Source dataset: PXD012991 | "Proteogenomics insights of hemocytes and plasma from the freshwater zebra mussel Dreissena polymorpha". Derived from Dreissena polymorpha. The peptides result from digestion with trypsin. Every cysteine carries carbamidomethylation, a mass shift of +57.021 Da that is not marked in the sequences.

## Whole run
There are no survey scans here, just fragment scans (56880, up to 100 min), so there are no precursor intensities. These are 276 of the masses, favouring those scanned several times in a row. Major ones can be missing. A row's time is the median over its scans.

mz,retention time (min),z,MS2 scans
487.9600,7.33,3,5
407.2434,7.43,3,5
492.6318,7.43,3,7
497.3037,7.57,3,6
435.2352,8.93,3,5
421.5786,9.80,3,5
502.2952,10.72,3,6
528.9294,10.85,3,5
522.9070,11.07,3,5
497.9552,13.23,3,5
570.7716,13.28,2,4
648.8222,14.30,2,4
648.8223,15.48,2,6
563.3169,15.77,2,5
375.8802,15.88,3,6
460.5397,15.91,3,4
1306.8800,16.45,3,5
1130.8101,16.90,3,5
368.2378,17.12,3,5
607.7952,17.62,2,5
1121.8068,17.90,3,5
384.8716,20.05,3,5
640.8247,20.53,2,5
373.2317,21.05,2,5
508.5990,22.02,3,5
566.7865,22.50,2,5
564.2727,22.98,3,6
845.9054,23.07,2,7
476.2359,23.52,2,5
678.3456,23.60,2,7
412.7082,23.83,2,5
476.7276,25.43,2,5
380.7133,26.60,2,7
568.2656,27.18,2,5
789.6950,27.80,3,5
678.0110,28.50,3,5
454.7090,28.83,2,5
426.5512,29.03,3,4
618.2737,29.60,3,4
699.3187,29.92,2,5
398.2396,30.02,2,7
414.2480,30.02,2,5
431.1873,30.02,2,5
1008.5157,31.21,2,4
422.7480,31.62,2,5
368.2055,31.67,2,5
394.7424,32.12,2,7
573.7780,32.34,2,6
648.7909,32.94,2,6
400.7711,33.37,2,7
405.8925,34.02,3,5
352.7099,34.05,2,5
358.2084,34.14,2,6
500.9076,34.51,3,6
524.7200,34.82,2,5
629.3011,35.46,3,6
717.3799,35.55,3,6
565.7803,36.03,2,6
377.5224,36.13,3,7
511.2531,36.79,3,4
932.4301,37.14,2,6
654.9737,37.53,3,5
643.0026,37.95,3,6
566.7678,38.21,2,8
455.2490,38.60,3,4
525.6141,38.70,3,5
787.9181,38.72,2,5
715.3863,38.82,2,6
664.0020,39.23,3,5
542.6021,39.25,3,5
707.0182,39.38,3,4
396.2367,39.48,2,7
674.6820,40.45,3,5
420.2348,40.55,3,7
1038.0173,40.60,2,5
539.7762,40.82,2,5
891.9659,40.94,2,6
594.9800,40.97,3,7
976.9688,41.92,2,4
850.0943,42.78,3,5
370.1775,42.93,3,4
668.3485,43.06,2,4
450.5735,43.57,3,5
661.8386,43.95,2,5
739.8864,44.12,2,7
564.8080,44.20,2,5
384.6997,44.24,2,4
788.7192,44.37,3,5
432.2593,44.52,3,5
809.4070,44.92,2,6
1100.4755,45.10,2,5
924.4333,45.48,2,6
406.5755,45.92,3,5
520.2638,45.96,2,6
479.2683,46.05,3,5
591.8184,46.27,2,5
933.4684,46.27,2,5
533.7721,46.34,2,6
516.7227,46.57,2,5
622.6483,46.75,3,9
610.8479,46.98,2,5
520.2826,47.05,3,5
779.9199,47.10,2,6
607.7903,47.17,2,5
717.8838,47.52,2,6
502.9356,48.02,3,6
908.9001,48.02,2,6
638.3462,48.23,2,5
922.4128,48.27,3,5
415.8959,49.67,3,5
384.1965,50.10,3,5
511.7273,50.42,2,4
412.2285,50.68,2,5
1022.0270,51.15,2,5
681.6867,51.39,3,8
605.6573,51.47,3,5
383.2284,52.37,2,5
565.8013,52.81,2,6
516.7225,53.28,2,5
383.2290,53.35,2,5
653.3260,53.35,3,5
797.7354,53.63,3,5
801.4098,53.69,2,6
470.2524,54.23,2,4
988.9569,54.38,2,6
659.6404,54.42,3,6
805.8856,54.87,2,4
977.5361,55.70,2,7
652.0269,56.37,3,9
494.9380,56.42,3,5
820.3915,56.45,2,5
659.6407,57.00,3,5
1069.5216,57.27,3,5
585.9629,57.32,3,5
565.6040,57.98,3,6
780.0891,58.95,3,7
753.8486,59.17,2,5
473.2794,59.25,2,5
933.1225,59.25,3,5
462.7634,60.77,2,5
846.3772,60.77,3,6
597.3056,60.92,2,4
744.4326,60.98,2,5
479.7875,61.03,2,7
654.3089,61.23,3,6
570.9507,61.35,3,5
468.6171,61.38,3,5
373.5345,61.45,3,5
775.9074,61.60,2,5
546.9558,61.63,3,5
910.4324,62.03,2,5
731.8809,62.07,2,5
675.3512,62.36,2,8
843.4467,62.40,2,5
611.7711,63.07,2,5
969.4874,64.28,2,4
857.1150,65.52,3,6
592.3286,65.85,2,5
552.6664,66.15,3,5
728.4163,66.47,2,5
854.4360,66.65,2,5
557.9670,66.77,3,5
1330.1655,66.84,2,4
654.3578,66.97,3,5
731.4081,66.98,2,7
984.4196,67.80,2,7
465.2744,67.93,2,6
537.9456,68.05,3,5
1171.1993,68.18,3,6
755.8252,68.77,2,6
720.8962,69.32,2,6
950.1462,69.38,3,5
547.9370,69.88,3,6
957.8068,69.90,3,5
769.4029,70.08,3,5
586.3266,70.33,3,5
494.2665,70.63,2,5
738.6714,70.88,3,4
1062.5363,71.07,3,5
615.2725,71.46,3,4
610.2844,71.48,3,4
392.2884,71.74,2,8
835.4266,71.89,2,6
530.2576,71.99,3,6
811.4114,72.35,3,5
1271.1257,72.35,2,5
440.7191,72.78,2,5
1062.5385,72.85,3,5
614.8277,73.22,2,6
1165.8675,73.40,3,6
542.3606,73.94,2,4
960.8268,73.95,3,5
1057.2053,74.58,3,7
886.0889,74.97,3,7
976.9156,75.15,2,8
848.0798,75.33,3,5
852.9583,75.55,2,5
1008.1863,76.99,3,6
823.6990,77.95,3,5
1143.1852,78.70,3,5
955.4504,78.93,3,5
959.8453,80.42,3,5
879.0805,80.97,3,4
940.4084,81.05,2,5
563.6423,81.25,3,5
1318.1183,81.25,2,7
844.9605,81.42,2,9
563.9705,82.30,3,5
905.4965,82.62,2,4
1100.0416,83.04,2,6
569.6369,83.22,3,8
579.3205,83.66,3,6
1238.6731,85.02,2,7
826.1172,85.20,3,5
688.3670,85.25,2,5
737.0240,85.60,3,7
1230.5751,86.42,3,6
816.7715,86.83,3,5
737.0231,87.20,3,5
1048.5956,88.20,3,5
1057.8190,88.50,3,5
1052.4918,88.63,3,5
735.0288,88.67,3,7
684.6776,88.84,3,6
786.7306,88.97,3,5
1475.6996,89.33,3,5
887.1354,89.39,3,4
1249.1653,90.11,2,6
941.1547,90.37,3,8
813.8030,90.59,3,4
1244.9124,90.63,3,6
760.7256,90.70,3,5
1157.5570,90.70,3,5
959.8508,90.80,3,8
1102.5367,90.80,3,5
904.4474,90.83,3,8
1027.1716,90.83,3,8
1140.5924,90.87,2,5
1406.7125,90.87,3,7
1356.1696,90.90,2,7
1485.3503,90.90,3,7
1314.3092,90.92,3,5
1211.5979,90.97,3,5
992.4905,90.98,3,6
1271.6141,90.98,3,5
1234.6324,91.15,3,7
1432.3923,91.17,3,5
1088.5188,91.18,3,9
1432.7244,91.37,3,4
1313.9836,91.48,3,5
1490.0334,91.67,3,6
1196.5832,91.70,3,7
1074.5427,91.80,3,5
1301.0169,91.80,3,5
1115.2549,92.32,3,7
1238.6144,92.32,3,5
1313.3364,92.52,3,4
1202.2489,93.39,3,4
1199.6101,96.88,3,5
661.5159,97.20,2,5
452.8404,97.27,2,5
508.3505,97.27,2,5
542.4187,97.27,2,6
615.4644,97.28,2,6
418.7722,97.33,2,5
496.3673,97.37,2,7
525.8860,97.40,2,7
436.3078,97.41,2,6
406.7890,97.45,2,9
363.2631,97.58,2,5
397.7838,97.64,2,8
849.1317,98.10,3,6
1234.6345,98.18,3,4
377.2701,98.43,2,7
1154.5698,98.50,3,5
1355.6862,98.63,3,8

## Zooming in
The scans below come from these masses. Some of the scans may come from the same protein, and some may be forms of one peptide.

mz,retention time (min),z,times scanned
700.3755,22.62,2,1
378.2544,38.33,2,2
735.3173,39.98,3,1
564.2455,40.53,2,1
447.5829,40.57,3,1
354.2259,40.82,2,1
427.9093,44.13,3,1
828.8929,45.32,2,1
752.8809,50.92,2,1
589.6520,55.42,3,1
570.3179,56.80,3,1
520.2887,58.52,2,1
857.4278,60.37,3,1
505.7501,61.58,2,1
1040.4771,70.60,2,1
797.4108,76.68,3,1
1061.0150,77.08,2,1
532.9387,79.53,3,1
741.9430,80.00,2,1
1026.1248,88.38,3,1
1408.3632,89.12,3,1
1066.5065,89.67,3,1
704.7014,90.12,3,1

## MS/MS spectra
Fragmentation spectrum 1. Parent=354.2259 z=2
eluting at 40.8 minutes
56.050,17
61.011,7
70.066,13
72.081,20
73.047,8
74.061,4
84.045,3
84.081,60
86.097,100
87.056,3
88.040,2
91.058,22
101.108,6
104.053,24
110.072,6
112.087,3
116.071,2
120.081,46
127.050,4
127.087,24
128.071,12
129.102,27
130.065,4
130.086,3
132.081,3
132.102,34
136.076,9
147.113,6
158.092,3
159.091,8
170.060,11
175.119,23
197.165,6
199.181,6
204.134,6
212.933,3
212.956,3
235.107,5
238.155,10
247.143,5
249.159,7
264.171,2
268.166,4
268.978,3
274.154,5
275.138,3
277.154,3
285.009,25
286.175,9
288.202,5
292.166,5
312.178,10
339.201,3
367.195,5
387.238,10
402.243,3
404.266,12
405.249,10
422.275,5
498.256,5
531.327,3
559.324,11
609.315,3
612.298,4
Rank 1: none found

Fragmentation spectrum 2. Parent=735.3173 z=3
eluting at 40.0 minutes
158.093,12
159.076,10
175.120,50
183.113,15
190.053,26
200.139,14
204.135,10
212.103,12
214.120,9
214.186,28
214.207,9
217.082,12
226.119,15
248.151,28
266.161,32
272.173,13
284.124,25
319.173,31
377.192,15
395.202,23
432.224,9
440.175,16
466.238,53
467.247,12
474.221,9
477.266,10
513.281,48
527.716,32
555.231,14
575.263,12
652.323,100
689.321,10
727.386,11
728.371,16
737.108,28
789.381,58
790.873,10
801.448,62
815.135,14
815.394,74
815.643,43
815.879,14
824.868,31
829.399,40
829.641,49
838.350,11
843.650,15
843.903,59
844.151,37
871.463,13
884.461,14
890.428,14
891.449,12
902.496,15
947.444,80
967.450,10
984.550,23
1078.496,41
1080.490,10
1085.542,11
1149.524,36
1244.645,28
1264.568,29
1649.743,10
Rank 1: HKECPADTDAMGTHWFSGR at M+1
ID confidence: 99%
Source protein: Uncharacterized protein (DPMN_050942, A0A9D4HLR2)
Ions assigned: 652.323 [y5]; 947.444 [y8]; 789.381 [y6]; 466.238 [y4]; 175.120 [y1]; 1078.496 [y9]; 1149.524 [y10]; 527.716 [b9 2+]; 266.161 [b2]; 824.868 [y15 2+]; 319.173 [y3]; 1264.568 [y11]; 248.151 [b2-H2O]; 284.124 [int. PAD]; 395.202 [b3]; 377.192 [b3-H2O]; 890.428 [y7]; 555.231 [b4]; 158.093 [y1-NH3]; 217.082 [int. DT]; 575.263 [y10 2+]; 838.350 [b7]; 159.076 [int. GT]; 474.221 [y8 2+]

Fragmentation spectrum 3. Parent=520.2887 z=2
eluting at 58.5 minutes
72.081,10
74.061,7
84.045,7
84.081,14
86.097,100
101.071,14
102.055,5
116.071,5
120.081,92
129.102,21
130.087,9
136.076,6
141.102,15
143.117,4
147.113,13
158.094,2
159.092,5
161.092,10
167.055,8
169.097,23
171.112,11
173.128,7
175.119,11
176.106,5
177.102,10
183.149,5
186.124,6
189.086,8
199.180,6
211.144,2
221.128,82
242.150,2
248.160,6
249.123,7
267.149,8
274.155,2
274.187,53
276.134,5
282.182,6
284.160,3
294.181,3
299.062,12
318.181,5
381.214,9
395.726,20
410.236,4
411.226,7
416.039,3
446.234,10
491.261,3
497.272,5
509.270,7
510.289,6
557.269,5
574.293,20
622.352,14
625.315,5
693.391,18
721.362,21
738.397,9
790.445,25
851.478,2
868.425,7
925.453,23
Rank 1: TSILDVYTK
ID confidence: 99%
Source protein: Uncharacterized protein (DPMN_050942, A0A9D4HLR2)
Ions assigned: 86.097 [imm. L/I]; 129.102 [y1-H2O]; 721.362 [y6-NH3]; 84.081 [imm. K-NH3]; 147.113 [y1]; 72.081 [imm. V]; 161.092 [a2]; 130.087 [y1-NH3]; 738.397 [y6]; 189.086 [b2]; 74.061 [a1]; 411.226 [y3]; 248.160 [y2]; 136.076 [imm. Y]; 510.289 [y4]; 625.315 [y5]; 284.160 [b3-H2O]; 851.478 [y7]
Likely also present: IGFFQGDVR, 2+, precursor 519.77. Ions: 171.112 [b2]; 175.119 [y1]; 274.187 [y2]; 318.181 [b3]; 446.234 [y4]; 574.293 [y5]; 868.425 [y7]; 925.453 [y8]

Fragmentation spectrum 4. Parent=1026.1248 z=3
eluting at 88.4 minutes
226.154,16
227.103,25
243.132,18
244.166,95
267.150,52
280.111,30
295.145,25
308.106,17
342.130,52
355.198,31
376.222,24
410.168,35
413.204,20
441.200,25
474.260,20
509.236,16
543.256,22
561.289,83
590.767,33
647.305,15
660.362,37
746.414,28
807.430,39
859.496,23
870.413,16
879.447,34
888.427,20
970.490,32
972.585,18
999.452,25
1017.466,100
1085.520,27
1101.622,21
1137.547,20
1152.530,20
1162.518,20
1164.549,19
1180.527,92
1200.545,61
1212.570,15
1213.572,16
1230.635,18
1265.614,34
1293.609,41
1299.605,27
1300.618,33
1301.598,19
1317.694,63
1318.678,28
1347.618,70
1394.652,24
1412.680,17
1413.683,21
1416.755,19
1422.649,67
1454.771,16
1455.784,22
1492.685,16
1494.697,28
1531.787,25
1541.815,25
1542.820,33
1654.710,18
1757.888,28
Rank 1: EEQRPTFEYLECFFDDYFVSTEPK
ID confidence: 99%
Source protein: Serine-threonine/tyrosine-protein kinase catalytic domain-containing protein (DPMN_083916, A0A9D3YC84)
Ions assigned: 1017.466 [b8]; 244.166 [y2]; 1180.527 [b9]; 561.289 [y5]; 1347.618 [y11]; 1422.649 [b11]; 1200.545 [y10]; 1293.609 [b10]; 807.430 [y7]; 660.362 [y6]; 1265.614 [a10]; 590.767 [b9 2+]; 970.490 [y8]; 355.198 [y3-H2O]; 280.111 [int. CF-CO]; 1494.697 [y12]; 1085.520 [y9]; 999.452 [b8-H2O]; 227.103 [int. EP]; 543.256 [b4]; 1162.518 [b9-H2O]; 474.260 [y4]; 888.427 [b7]; 1152.530 [a9]; 1654.710 [y13]; 308.106 [int. CF]; 509.236 [b8 2+]; 870.413 [b7-H2O]; 226.154 [y2-H2O]; 647.305 [b10 2+]
Likely also present: FFPEDVSEELIQEITQK, 2+, precursor 1026.51. Ions: 295.145 [b2]; 376.222 [y3]; 859.496 [y7]; 1101.622 [y9]; 1317.694 [y11]; 1416.755 [y12]; 1531.787 [y13]; 1757.888 [y15]

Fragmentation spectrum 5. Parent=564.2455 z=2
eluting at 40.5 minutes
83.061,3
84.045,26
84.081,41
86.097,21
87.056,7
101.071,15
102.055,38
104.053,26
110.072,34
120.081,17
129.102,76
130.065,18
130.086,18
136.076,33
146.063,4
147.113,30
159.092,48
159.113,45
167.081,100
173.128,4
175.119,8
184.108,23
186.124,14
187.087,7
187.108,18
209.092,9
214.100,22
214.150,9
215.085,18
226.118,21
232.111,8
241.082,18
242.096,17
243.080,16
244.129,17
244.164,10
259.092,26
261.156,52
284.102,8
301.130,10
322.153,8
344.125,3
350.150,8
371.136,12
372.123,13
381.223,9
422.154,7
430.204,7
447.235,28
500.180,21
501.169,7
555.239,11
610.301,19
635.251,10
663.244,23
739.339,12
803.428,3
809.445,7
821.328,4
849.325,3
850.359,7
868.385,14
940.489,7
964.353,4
Rank 1: QMEEYWNK
ID confidence: 99%
Source protein: Succinate dehydrogenase cytochrome b560 subunit, mitochondrial (DPMN_075748, A0A9D3YHK1)
Ions assigned: 129.102 [y1-H2O]; 261.156 [y2]; 159.092 [imm. W]; 84.081 [imm. K-NH3]; 102.055 [imm. E]; 136.076 [imm. Y]; 147.113 [y1]; 447.235 [y3]; 104.053 [imm. M]; 84.045 [imm. E-H2O]; 663.244 [b5-H2O]; 500.180 [b4-H2O]; 610.301 [y4]; 130.086 [y1-NH3]; 244.129 [y2-NH3]; 242.096 [b2-H2O]; 243.080 [b2-NH3]; 101.071 [a1]; 868.385 [y6]; 372.123 [b3-NH3]; 371.136 [b3-H2O]; 739.339 [y5]; 555.239 [precursor-H2O 2+]; 232.111 [a2]; 87.056 [imm. N]; 501.169 [b4-NH3]; 430.204 [y3-NH3]; 422.154 [int. EEY]; 964.353 [b7-NH3]; 849.325 [b6-H2O]

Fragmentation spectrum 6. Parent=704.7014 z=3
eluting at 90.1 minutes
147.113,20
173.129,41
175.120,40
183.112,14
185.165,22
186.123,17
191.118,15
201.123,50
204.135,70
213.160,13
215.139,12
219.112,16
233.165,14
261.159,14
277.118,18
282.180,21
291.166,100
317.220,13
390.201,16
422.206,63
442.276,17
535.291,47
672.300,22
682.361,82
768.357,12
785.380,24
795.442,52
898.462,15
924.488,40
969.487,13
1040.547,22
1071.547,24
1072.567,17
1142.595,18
Rank 1: GKDQGGELLAAFELFLMSGK at M+1
ID confidence: 99%
Source protein: C2 domain-containing protein (DPMN_167855, A0A9D4EZK8)
Ions assigned: 291.166 [y3]; 682.361 [y6]; 204.135 [y2]; 422.206 [y4]; 795.442 [y7]; 535.291 [y5]; 924.488 [y8]; 1071.547 [y9]; 785.380 [b8]; 1040.547 [b11]; 672.300 [b7]; 147.113 [y1]; 1142.595 [y10]; 277.118 [int. FE]; 186.123 [b2]; 390.201 [int. FEL]; 219.112 [int. AF]; 191.118 [int. AF-CO]; 898.462 [b9]; 233.165 [int. LF-CO]; 261.159 [int. LF]; 768.357 [b8-NH3]

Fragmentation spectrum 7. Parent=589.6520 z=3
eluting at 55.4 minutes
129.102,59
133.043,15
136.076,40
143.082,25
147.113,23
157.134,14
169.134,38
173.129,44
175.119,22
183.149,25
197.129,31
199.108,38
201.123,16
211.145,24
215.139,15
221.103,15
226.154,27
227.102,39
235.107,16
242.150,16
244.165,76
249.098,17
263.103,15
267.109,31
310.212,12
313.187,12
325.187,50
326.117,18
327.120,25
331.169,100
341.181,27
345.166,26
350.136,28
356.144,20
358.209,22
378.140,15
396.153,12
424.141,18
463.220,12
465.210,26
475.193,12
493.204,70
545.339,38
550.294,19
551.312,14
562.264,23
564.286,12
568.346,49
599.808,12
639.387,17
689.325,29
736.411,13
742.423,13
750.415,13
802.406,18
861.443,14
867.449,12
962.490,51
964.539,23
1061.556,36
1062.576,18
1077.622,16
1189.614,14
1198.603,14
Rank 1: SFFTAKALNM(+15.99)AIPGGPK at M+1
ID confidence: 70%
Source protein: Pre-mRNA-processing-splicing factor 8 (DPMN_007464, A0A9D4MTB7), if the peptide is right
Ions assigned: 244.165 [y2]; 129.102 [y1-H2O]; 568.346 [y6]; 341.181 [y4-NH3]; 226.154 [y2-H2O]; 465.210 [b4-H2O]; 147.113 [y1]; 358.209 [y4]; 639.387 [y7]; 235.107 [b2]; 551.312 [y6-NH3]; 1198.603 [b11]; 599.808 [b11 2+]; 564.286 [b10 2+]

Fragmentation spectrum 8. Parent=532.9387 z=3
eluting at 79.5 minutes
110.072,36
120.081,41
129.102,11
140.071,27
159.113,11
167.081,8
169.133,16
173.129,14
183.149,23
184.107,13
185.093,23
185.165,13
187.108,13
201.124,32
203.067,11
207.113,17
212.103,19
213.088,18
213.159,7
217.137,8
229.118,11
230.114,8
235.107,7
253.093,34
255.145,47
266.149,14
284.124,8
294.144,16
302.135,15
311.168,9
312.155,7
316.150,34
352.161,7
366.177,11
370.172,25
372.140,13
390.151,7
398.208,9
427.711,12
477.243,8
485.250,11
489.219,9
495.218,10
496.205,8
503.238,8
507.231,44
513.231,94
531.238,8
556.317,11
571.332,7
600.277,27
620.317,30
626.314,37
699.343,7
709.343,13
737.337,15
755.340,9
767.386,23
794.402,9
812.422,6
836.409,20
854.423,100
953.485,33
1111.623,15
Rank 1: QTVSDIVSFLHDHV
ID confidence: 99%
Source protein: Alpha/beta hydrolase fold-3 domain-containing protein (DPMN_006844, A0A9D4RXU5)
Ions assigned: 854.423 [y7]; 513.231 [b5-H2O]; 255.145 [y2]; 507.231 [y4]; 120.081 [imm. F]; 626.314 [b6-H2O]; 110.072 [imm. H]; 253.093 [int. HD]; 316.150 [int. SDI]; 953.485 [y8]; 201.124 [int. TV]; 620.317 [y5]; 370.172 [y3]; 767.386 [y6]; 836.409 [y7-H2O]; 212.103 [b2-H2O]; 213.088 [b2-NH3]; 207.113 [int. SF-CO]; 302.135 [int. VSD]; 173.129 [int. TV-CO]; 187.108 [int. VS]; 185.165 [int. IV-CO]; 427.711 [y7 2+]; 203.067 [int. SD]; 229.118 [int. DI]; 366.177 [int. LHD]; 159.113 [int. VS-CO]; 485.250 [int. SFLH]; 398.208 [b4-H2O]; 489.219 [y4-H2O]; 311.168 [b3-H2O]; 284.124 [int. VSD-H2O]; 230.114 [b2]; 503.238 [int. LHDH]; 531.238 [b5]; 477.243 [y8 2+]; 390.151 [int. HDH]; 235.107 [int. SF]; 213.159 [int. IV]; 312.155 [b3-NH3]; 352.161 [y3-H2O]; 812.422 [b8-H2O]

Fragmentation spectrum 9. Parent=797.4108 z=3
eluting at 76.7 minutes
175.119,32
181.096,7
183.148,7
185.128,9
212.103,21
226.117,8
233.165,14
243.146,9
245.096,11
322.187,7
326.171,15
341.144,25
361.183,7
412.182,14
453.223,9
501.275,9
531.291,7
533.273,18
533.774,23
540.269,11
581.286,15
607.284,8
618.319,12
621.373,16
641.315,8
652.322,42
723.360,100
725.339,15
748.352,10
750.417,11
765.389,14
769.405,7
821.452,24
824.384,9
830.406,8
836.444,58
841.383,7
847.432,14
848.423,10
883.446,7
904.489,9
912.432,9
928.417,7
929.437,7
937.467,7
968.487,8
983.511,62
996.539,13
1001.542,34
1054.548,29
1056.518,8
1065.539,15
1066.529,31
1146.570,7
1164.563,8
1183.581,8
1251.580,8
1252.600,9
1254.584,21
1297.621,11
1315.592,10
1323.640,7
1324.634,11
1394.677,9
Rank 1: INKPLDVDTPNEAFIAAQMFR
ID confidence: 99%
Source protein: Uncharacterized protein (DPMN_050942, A0A9D4HLR2)
Ions assigned: 723.360 [y6]; 983.511 [y8]; 836.444 [y7]; 652.322 [y5]; 175.119 [y1]; 1054.548 [y9]; 341.144 [int. PNE]; 326.171 [int. PLD]; 581.286 [y4]; 412.182 [int. PNEA]; 996.539 [b9]; 1297.621 [y11]; 540.269 [int. PLDVD]; 453.223 [y3]; 1394.677 [y12]; 1183.581 [y10]; 641.315 [int. PLDVDT]; 322.187 [y2]
Likely also present: TSDNGIHVLEWAPM(+15.99)AEGIYLR, 3+, precursor 796.73. Ions: 621.373 [y5]; 750.417 [y6]; 821.452 [y7]; 824.384 [b8]; 937.467 [b9]; 968.487 [y8]; 1065.539 [y9]; 1252.600 [b11]

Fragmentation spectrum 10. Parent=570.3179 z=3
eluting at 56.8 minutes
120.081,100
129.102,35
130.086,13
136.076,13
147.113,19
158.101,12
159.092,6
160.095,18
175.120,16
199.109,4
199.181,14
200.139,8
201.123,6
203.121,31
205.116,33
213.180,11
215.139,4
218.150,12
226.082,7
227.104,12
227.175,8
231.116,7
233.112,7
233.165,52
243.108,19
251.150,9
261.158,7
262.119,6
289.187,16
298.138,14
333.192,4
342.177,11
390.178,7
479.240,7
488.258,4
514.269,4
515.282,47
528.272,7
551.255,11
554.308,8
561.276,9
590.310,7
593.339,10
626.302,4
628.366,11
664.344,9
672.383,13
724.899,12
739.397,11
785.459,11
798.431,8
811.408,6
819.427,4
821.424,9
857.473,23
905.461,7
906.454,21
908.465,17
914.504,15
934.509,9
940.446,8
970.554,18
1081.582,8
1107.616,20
Rank 1: LFNQVHLTQLPEAAK
ID confidence: 99%
Source protein: COP9 signalosome complex subunit 5 (DPMN_030525, A0A9D4M125)
Ions assigned: 120.081 [imm. F]; 233.165 [a2]; 515.282 [y5]; 129.102 [y1-H2O]; 857.473 [y8]; 1107.616 [y10]; 243.108 [int. NQ]; 147.113 [y1]; 970.554 [y9]; 289.187 [y3]; 298.138 [int. PEA]; 130.086 [y1-NH3]; 227.104 [int. PE]; 724.899 [y13 2+]; 218.150 [y2]; 342.177 [int. NQV]; 628.366 [y6]; 251.150 [int. HL]; 1081.582 [b9]; 798.431 [y14 2+]; 554.308 [y10 2+]; 200.139 [y2-H2O]; 390.178 [int. FNQ]; 261.158 [b2]; 479.240 [int. NQVH]; 262.119 [int. FN]; 201.123 [y2-NH3]; 215.139 [int. LT]; 199.109 [int. PE-CO]

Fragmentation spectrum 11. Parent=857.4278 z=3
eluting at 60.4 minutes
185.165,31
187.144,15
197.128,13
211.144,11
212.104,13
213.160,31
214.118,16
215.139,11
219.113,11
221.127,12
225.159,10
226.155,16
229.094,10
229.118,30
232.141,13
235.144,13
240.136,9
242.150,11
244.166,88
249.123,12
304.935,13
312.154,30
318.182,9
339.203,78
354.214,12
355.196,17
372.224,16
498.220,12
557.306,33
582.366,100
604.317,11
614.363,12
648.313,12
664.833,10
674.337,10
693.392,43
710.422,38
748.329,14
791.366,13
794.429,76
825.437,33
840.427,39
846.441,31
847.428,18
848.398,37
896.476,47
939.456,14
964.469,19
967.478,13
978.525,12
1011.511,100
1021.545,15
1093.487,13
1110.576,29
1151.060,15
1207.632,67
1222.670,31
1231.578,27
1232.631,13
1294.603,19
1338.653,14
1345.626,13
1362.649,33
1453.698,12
Rank 1: GIVNGPGGEHVVDMPVDADQPLQPK at M+1
ID confidence: 75%
Alternatives: GIVN(+0.98)GPGGEHVVDMPVDADQPLQPK (15%)
A deamidated peptide is hard to tell from a heavier isotope of the unmodified one.
Source protein: C2 domain-containing protein (DPMN_167855, A0A9D4EZK8)
Ions assigned under the best match: 1011.511 [y9]; 582.366 [y5]; 244.166 [y2]; 339.203 [int. QPL]; 1207.632 [y11]; 896.476 [y8]; 693.392 [y6-NH3]; 710.422 [y6]; 1362.649 [b14]; 825.437 [y7]; 213.160 [int. IV]; 185.165 [int. IV-CO]; 312.154 [int. PVD]; 1110.576 [y10]; 355.196 [y3-NH3]; 214.118 [int. VN]; 372.224 [y3]; 226.155 [y2-H2O]; 1338.653 [y12]; 1345.626 [b14-NH3]; 197.128 [int. PV]; 212.104 [int. GPG]; 498.220 [int. PVDAD]; 354.214 [y3-H2O]; 1453.698 [y13]; 604.317 [y11 2+]; 211.144 [int. PL]; 242.150 [int. LQ]

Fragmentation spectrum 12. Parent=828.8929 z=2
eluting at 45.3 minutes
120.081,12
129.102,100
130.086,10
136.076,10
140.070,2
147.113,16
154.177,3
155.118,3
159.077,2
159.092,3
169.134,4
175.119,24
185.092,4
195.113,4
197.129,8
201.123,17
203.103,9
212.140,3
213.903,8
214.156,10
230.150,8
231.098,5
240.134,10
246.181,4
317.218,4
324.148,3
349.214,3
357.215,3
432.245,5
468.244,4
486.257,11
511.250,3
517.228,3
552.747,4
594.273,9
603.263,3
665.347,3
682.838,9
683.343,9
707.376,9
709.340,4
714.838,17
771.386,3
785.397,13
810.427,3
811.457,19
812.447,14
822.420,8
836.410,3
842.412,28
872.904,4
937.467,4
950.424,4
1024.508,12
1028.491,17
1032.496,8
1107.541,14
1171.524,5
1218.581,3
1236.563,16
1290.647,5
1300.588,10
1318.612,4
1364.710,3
Rank 1: DIKEM(+15.99)STEFQDAVK
ID confidence: 99%
Source protein: proton-translocating NAD(P)(+) transhydrogenase (DPMN_020979, A0A9D4NLG1)
Ions assigned: 129.102 [y1-H2O]; 201.123 [a2]; 714.838 [y12 2+]; 147.113 [y1]; 1107.541 [y10-CH4SO]; 1024.508 [y9]; 120.081 [imm. F]; 486.257 [b4]; 130.086 [y1-NH3]; 1300.588 [y11]; 683.343 [y12-CH4SO 2+ M+1]; 682.838 [y12-CH4SO 2+]; 707.376 [y6]; 432.245 [y4]; 1171.524 [y10]; 937.467 [y8]; 246.181 [y2]; 950.424 [b8]; 317.218 [y3]; 468.244 [b4-H2O]; 357.215 [b3]; 836.410 [y7]; 771.386 [y13 2+]

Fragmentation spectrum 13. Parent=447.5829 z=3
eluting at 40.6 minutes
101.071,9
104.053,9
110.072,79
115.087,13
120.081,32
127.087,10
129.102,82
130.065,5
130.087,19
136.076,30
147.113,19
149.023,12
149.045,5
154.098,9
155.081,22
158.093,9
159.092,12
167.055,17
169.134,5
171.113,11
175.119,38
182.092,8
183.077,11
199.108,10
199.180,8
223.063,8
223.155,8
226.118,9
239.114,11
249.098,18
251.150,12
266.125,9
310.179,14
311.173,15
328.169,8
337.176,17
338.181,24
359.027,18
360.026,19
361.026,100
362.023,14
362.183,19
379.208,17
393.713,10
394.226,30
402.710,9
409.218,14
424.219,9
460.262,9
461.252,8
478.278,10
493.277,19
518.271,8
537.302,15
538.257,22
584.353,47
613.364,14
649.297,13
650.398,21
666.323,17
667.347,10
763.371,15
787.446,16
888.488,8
Rank 1: QAGVPTHLINYK
ID confidence: 99%
Source protein: Alpha/beta hydrolase fold-3 domain-containing protein (DPMN_006844, A0A9D4RXU5)
Ions assigned: 129.102 [y1-H2O]; 110.072 [imm. H]; 136.076 [imm. Y]; 394.226 [y6 2+]; 338.181 [b4-H2O]; 493.277 [y8 2+]; 147.113 [y1]; 130.087 [y1-NH3]; 337.176 [b7-H2O 2+]; 787.446 [y6]; 537.302 [y4]; 310.179 [y2]; 183.077 [b2-NH3]; 239.114 [b3-H2O]; 393.713 [b8-H2O 2+]; 478.278 [int. HLIN]; 424.219 [y3]; 101.071 [a1]; 888.488 [y7]; 182.092 [b2-H2O]

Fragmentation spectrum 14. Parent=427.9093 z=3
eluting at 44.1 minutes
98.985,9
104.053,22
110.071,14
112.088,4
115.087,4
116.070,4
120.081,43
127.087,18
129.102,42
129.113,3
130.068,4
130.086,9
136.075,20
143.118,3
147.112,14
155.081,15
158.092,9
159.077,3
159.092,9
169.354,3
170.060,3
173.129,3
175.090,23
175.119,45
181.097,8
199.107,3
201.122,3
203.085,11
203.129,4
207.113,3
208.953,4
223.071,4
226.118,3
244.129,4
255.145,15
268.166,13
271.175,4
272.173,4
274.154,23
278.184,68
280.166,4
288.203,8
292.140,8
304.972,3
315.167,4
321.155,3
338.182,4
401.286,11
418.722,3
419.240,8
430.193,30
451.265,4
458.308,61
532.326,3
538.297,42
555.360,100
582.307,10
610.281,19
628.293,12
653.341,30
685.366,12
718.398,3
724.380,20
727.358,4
Rank 1: GEKDPTVPGLLR
ID confidence: 99%
Source protein: C2 domain-containing protein (DPMN_167855, A0A9D4EZK8)
Ions assigned: 555.360 [y5]; 278.184 [y5 2+]; 458.308 [y4]; 175.119 [y1]; 430.193 [b4]; 610.281 [b6-H2O]; 127.087 [int. PG-CO]; 155.081 [int. PG]; 268.166 [int. PGL]; 628.293 [b6]; 401.286 [y3]; 158.092 [y1-NH3]; 181.097 [int. PT-H2O]; 288.203 [y2]; 244.129 [int. KD]; 727.358 [b7]; 315.167 [b3]; 112.088 [imm. R-NH3]; 271.175 [y2-NH3]; 173.129 [int. TV-CO]; 199.107 [int. PT]; 129.113 [imm. R]; 159.077 [a2]; 201.122 [int. TV]

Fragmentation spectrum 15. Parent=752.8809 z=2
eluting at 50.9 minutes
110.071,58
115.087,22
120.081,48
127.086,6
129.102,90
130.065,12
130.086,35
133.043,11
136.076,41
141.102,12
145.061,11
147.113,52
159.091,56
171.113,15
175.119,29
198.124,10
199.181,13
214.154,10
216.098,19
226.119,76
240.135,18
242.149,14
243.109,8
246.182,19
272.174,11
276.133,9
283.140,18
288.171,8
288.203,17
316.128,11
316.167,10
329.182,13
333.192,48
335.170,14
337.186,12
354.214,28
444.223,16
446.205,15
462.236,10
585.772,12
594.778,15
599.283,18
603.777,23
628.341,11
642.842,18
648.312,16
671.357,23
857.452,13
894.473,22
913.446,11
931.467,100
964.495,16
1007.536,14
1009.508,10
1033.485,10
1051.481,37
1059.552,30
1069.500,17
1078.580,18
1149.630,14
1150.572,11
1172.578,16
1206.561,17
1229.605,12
Rank 1: YGPQKPSVWEWK
ID confidence: 99%
Source protein: Uncharacterized protein (DPMN_026087, A0A9D4LSK1)
Ions assigned: 931.467 [y7]; 129.102 [y1-H2O]; 159.091 [imm. W]; 147.113 [y1]; 333.192 [y2]; 136.076 [imm. Y]; 130.086 [y1-NH3]; 1059.552 [y8]; 354.214 [int. PQK]; 671.357 [b6]; 642.842 [y10 2+]; 599.283 [int. PSVWE]; 283.140 [int. GPQ]; 648.312 [y4]; 1172.578 [b10]; 444.223 [y3-H2O]; 446.205 [b4]; 857.452 [b8]; 913.446 [y7-H2O]; 462.236 [y3]; 316.167 [y2-NH3]

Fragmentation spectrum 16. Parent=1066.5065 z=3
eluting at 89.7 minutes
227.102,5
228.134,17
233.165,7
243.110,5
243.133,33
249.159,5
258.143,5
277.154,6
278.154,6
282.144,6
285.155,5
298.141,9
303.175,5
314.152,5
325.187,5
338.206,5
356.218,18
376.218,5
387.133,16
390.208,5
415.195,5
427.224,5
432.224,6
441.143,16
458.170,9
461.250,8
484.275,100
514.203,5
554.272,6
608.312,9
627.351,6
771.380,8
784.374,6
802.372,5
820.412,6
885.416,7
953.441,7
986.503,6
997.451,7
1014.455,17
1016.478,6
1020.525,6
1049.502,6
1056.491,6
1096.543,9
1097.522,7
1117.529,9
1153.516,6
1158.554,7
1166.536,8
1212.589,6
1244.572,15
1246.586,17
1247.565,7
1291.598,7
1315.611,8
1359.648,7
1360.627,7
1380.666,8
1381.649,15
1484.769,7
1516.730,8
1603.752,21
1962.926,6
Rank 1: FLGNLVLNLWDCGGQEAFM(+15.99)ENYFASQR at M+2
ID confidence: 75%
Alternatives: FLGNLVLN(+0.98)LWDCGGQEAFM(+15.99)ENYFASQR at M+1 (5%)
A deamidated peptide is hard to tell from a heavier isotope of the unmodified one.
Source protein: Ras-related GTP-binding protein A (DPMN_008180, A0A9D4RYX0)
Ions assigned under the best match: 1014.455 [y8]; 608.312 [y5]; 771.380 [y6]; 461.250 [y4]; 997.451 [y8-NH3]; 233.165 [a2]; 885.416 [y7]; 432.224 [b4]; 627.351 [b6-NH3]; 390.208 [y3]; 415.195 [b4-NH3]; 303.175 [y2]

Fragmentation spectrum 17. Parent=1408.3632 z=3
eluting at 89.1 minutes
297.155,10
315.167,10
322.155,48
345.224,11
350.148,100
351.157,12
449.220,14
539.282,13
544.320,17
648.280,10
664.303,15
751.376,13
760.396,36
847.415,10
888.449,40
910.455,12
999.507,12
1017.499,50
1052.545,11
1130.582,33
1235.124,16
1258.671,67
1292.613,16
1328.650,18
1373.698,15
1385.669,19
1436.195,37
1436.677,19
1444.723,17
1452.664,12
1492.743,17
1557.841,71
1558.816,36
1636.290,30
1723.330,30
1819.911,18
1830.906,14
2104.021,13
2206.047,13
Rank 1: YWVNTLSSSSLLTN(+0.98)ADYTTGQVFDLADKLEQSEAQLGR at M+1
ID confidence: 85%
Source protein: COP9 signalosome complex subunit 5 (DPMN_030525, A0A9D4M125)
Ions assigned: 350.148 [b2]; 1557.841 [y14]; 1258.671 [y11]; 1017.499 [y9]; 322.155 [a2]; 888.449 [y8]; 1436.195 [y26 2+]; 760.396 [y7]; 1130.582 [y10]; 1636.290 [y30 2+]; 1723.330 [y32 2+]; 1385.669 [y25 2+]; 1819.911 [y16]; 1492.743 [y27 2+]; 1444.723 [y13]; 544.320 [y5]; 1235.124 [y22 2+]; 1292.613 [y23 2+]; 1373.698 [y12]; 664.303 [b5]; 449.220 [b3]; 910.455 [y16 2+]; 1052.545 [y19 2+]; 345.224 [y3]; 847.415 [b7-NH3]; 297.155 [int. VNT-H2O]; 315.167 [int. VNT]

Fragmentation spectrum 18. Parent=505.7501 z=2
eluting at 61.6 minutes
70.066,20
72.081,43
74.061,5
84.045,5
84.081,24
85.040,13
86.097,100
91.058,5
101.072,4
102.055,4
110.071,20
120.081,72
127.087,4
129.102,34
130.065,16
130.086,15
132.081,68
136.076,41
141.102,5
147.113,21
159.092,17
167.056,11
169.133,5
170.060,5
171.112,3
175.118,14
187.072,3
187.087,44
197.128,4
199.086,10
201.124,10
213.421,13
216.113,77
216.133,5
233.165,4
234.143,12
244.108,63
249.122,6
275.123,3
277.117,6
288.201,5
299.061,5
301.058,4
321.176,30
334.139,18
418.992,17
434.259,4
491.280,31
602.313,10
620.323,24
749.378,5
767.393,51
Rank 1: GWFEGLSSK
ID confidence: 99%
Source protein: Protein phosphatase methylesterase 1 (DPMN_116864, A0A9D4KPQ3)
Ions assigned: 86.097 [imm. L/I]; 216.113 [a2]; 120.081 [imm. F]; 244.108 [b2]; 767.393 [y7]; 129.102 [y1-H2O]; 491.280 [y5]; 321.176 [y3]; 620.323 [y6]; 84.081 [imm. K-NH3]; 147.113 [y1]; 334.139 [int. FEG]; 159.092 [imm. W]; 130.086 [y1-NH3]; 234.143 [y2]; 201.124 [int. LS]; 602.313 [y6-H2O]; 249.122 [int. FE-CO]; 277.117 [int. FE]; 216.133 [y2-H2O]; 84.045 [imm. E-H2O]; 749.378 [y7-H2O]; 434.259 [y4]; 102.055 [imm. E]; 187.072 [int. EG]; 171.112 [int. GL]

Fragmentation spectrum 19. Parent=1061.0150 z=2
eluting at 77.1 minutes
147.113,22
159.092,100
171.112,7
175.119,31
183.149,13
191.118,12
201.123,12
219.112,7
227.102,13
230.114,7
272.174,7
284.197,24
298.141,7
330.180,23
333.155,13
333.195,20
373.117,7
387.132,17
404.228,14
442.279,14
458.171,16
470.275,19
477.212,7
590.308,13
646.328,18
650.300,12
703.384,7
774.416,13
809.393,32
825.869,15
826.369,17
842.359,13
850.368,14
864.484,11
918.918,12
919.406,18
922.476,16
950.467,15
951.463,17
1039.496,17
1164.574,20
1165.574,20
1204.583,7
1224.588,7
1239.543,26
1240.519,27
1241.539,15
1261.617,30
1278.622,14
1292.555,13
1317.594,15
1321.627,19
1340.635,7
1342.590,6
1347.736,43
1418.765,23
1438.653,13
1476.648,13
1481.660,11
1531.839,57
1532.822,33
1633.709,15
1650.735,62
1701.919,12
Rank 1: LGIWPDCNGGQIYNQAWK at M+1
ID confidence: 90%
Source protein: Uncharacterized protein (DPMN_026087, A0A9D4LSK1)
Ions assigned: 159.092 [imm. W]; 1650.735 [y14]; 809.393 [y6]; 284.197 [b3]; 147.113 [y1]; 333.195 [y2]; 1165.574 [y10 M+1]; 1164.574 [y10]; 470.275 [b4]; 646.328 [y5]; 826.369 [y14 2+ M+1]; 922.476 [y7]; 825.869 [y14 2+]; 1633.709 [y14-NH3]; 1278.622 [y11]; 404.228 [y3]; 442.279 [a4]; 1438.653 [y12]; 918.918 [y15 2+]; 171.112 [b2]; 373.117 [int. PDC]

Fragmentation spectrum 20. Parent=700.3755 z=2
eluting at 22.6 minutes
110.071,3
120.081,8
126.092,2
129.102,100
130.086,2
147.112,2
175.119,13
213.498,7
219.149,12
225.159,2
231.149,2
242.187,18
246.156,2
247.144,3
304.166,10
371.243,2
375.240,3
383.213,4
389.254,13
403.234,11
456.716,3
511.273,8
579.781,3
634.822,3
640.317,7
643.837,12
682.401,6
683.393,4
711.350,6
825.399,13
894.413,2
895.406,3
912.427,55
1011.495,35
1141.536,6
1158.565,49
Rank 1: IKFVSNAEQHAR
ID confidence: 99%
Source protein: Uncharacterized protein (DPMN_026087, A0A9D4LSK1)
Ions assigned: 912.427 [y8]; 1158.565 [y10]; 1011.495 [y9]; 242.187 [b2]; 825.399 [y7]; 389.254 [b3]; 175.119 [y1]; 219.149 [int. FV-CO]; 643.837 [y11 2+]; 120.081 [imm. F]; 511.273 [y4]; 640.317 [y5]; 711.350 [y6]; 1141.536 [y10-NH3]; 383.213 [y3]; 110.071 [imm. H]; 579.781 [y10 2+]; 247.144 [int. FV]; 375.240 [int. KFV]; 895.406 [y8-NH3]; 456.716 [y8 2+]; 634.822 [y11-H2O 2+]; 246.156 [y2]; 225.159 [b2-NH3]; 371.243 [b3-H2O]; 894.413 [y8-H2O]

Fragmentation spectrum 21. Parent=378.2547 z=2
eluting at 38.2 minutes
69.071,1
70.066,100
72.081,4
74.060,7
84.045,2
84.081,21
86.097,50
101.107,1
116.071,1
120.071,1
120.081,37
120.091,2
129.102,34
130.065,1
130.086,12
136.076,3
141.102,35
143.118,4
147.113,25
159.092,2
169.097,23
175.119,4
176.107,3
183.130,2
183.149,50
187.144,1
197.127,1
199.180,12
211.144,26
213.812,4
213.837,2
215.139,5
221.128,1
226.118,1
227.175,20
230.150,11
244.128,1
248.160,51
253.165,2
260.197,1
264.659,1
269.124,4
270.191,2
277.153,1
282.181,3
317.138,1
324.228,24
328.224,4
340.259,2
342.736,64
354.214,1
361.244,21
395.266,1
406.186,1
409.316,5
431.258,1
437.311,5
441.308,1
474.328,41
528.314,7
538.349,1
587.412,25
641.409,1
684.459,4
Rank 1: APILITK
ID confidence: 99%
Source protein: proton-translocating NAD(P)(+) transhydrogenase (DPMN_020979, A0A9D4NLG1)
Ions assigned: 70.066 [imm. P]; 342.736 [y6 2+]; 248.160 [y2]; 183.149 [int. PI-CO]; 86.097 [imm. L/I]; 474.328 [y4]; 141.102 [a2]; 129.102 [y1-H2O]; 211.144 [int. PI]; 587.412 [y5]; 147.113 [y1]; 324.228 [int. PIL]; 169.097 [b2]; 84.081 [imm. K-NH3]; 361.244 [y3]; 227.175 [int. IL]; 199.180 [int. IL-CO]; 130.086 [y1-NH3]; 230.150 [y2-H2O]; 74.060 [imm. T]; 437.311 [int. PILI]; 215.139 [int. IT]; 328.224 [int. LIT]; 684.459 [y6]; 282.181 [b3]; 340.259 [int. ILI]; 441.308 [int. ILIT]; 187.144 [int. IT-CO]; 197.127 [int. IT-H2O]; 101.107 [imm. K]; 395.266 [b4]

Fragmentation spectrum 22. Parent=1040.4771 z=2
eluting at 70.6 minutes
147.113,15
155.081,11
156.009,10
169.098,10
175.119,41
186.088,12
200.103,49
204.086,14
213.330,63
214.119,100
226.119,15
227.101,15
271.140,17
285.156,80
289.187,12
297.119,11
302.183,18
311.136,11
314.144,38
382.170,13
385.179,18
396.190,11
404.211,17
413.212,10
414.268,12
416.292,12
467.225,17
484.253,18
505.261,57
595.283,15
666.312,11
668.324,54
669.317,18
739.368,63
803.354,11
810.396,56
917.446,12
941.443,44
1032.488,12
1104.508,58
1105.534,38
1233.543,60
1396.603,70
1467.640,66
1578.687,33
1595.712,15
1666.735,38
Rank 1: VNAQAQAYEYMAAYTDAAK at M+1
ID confidence: 99%
Source protein: COP9 signalosome complex subunit 5 (DPMN_030525, A0A9D4M125)
Ions assigned: 214.119 [b2]; 285.156 [b3]; 1396.603 [y12]; 1467.640 [y13]; 739.368 [y7]; 1233.543 [y11]; 1104.508 [y10]; 505.261 [y5]; 810.396 [y8]; 668.324 [y6]; 200.103 [int. AQ]; 941.443 [y9]; 1666.735 [y15]; 314.144 [int. NAQ]; 1578.687 [y14-NH3]; 484.253 [b5]; 385.179 [int. NAQA]; 404.211 [y4]; 271.140 [int. AQA]; 467.225 [b5-NH3]; 147.113 [y1]; 1595.712 [y14]; 595.283 [b6-NH3]; 186.088 [int. NA]; 289.187 [y3]; 396.190 [b4-NH3]; 666.312 [b7-NH3]; 413.212 [b4]

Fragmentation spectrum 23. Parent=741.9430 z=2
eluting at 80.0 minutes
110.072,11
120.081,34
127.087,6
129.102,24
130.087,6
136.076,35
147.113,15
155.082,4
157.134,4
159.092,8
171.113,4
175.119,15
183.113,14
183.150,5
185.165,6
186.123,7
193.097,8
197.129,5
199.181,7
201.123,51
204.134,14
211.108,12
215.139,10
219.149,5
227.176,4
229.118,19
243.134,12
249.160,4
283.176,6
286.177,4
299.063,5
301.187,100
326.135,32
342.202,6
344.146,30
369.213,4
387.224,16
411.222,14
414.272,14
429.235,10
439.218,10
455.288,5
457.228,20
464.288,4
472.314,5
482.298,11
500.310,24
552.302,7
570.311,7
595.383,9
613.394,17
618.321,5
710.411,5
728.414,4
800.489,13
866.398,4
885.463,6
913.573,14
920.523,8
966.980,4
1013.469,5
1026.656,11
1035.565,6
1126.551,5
Rank 1: EVDIIITTALIPGK
ID confidence: 99%
Source protein: proton-translocating NAD(P)(+) transhydrogenase (DPMN_020979, A0A9D4NLG1)
Ions assigned: 301.187 [y3]; 201.123 [a2]; 326.135 [b3-H2O]; 344.146 [b3]; 129.102 [y1-H2O]; 457.228 [b4]; 229.118 [b2]; 387.224 [int. ITTA]; 147.113 [y1]; 204.134 [y2]; 414.272 [y4]; 913.573 [y9]; 800.489 [y8]; 211.108 [b2-H2O]; 1026.656 [y10]; 429.235 [a4]; 215.139 [int. IT]; 439.218 [b4-H2O]; 570.311 [b5]; 186.123 [y2-H2O]; 199.181 [int. II-CO]; 552.302 [b5-H2O]; 283.176 [y3-H2O]; 130.087 [y1-NH3]; 127.087 [int. PG-CO]; 342.202 [int. DII]; 197.129 [int. IT-H2O]; 455.288 [int. DIII]; 286.177 [int. TAL]; 155.082 [int. PG]; 227.176 [int. II]

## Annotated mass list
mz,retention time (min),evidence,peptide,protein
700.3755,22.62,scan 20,IKFVSNAEQHAR,Uncharacterized protein (A0A9D4LSK1)
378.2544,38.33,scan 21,APILITK,proton-translocating NAD(P)(+) transhydrogenase (A0A9D4NLG1)
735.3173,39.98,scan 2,HKECPADTDAMGTHWFSGR at M+1,Uncharacterized protein (A0A9D4HLR2)
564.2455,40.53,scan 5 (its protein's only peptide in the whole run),QMEEYWNK,"Succinate dehydrogenase cytochrome b560 subunit, mitochondrial (A0A9D3YHK1) (rests on one peptide)"
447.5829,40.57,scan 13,QAGVPTHLINYK,Alpha/beta hydrolase fold-3 domain-containing protein (A0A9D4RXU5)
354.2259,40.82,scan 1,no label,-
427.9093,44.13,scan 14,GEKDPTVPGLLR,C2 domain-containing protein (A0A9D4EZK8)
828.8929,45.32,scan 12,DIKEM(+15.99)STEFQDAVK,proton-translocating NAD(P)(+) transhydrogenase (A0A9D4NLG1)
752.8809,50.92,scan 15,YGPQKPSVWEWK,Uncharacterized protein (A0A9D4LSK1)
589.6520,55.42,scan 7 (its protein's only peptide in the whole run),SFFTAKALNM(+15.99)AIPGGPK at M+1 (uncertain),"Pre-mRNA-processing-splicing factor 8 (A0A9D4MTB7), if the peptide is right (rests on one peptide)"
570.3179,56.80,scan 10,LFNQVHLTQLPEAAK,COP9 signalosome complex subunit 5 (A0A9D4M125)
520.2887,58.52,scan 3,TSILDVYTK,Uncharacterized protein (A0A9D4HLR2)
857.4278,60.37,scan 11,GIVNGPGGEHVVDMPVDADQPLQPK at M+1 (uncertain),C2 domain-containing protein (A0A9D4EZK8)
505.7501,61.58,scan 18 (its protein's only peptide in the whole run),GWFEGLSSK,Protein phosphatase methylesterase 1 (A0A9D4KPQ3) (rests on one peptide)
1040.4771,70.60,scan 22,VNAQAQAYEYMAAYTDAAK at M+1,COP9 signalosome complex subunit 5 (A0A9D4M125)
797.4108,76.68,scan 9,INKPLDVDTPNEAFIAAQMFR,Uncharacterized protein (A0A9D4HLR2)
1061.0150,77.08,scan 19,LGIWPDCNGGQIYNQAWK at M+1,Uncharacterized protein (A0A9D4LSK1)
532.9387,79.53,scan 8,QTVSDIVSFLHDHV,Alpha/beta hydrolase fold-3 domain-containing protein (A0A9D4RXU5)
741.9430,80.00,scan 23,EVDIIITTALIPGK,proton-translocating NAD(P)(+) transhydrogenase (A0A9D4NLG1)
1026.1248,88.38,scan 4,EEQRPTFEYLECFFDDYFVSTEPK,Serine-threonine/tyrosine-protein kinase catalytic domain-containing protein (A0A9D3YC84)
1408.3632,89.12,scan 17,YWVNTLSSSSLLTN(+0.98)ADYTTGQVFDLADKLEQSEAQLGR at M+1,COP9 signalosome complex subunit 5 (A0A9D4M125)
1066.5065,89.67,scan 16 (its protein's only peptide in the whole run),FLGNLVLNLWDCGGQEAFM(+15.99)ENYFASQR at M+2 (uncertain),Ras-related GTP-binding protein A (A0A9D4RYX0) (rests on one peptide)
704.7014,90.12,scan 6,GKDQGGELLAAFELFLMSGK at M+1,C2 domain-containing protein (A0A9D4EZK8)

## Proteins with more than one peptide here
- Scans 2, 3 and 9: 3 peptides of Uncharacterized protein (DPMN_050942, A0A9D4HLR2). These scans cover residues 210-230, 421-439 and 476-484 of its 1067 residues.
- Scans 6, 11 and 14: 3 peptides of C2 domain-containing protein (DPMN_167855, A0A9D4EZK8). These scans cover residues 28-39, 440-459 and 599-623 of its 623 residues.
- Scans 8 and 13: 2 peptides of Alpha/beta hydrolase fold-3 domain-containing protein (DPMN_006844, A0A9D4RXU5). These scans cover residues 277-288 and 309-322 of its 322 residues.
- Scans 10, 17 and 22: 3 peptides of COP9 signalosome complex subunit 5 (DPMN_030525, A0A9D4M125). These scans cover residues 104-122, 242-279 and 324-338 of its 338 residues.
- Scans 12, 21 and 23: 3 peptides of proton-translocating NAD(P)(+) transhydrogenase (DPMN_020979, A0A9D4NLG1). These scans cover residues 17-30, 39-52 and 54-60 of its 115 residues.
- Scans 15, 19 and 20: 3 peptides of Uncharacterized protein (DPMN_026087, A0A9D4LSK1). These scans cover residues 8-19, 51-62 and 122-139 of its 142 residues.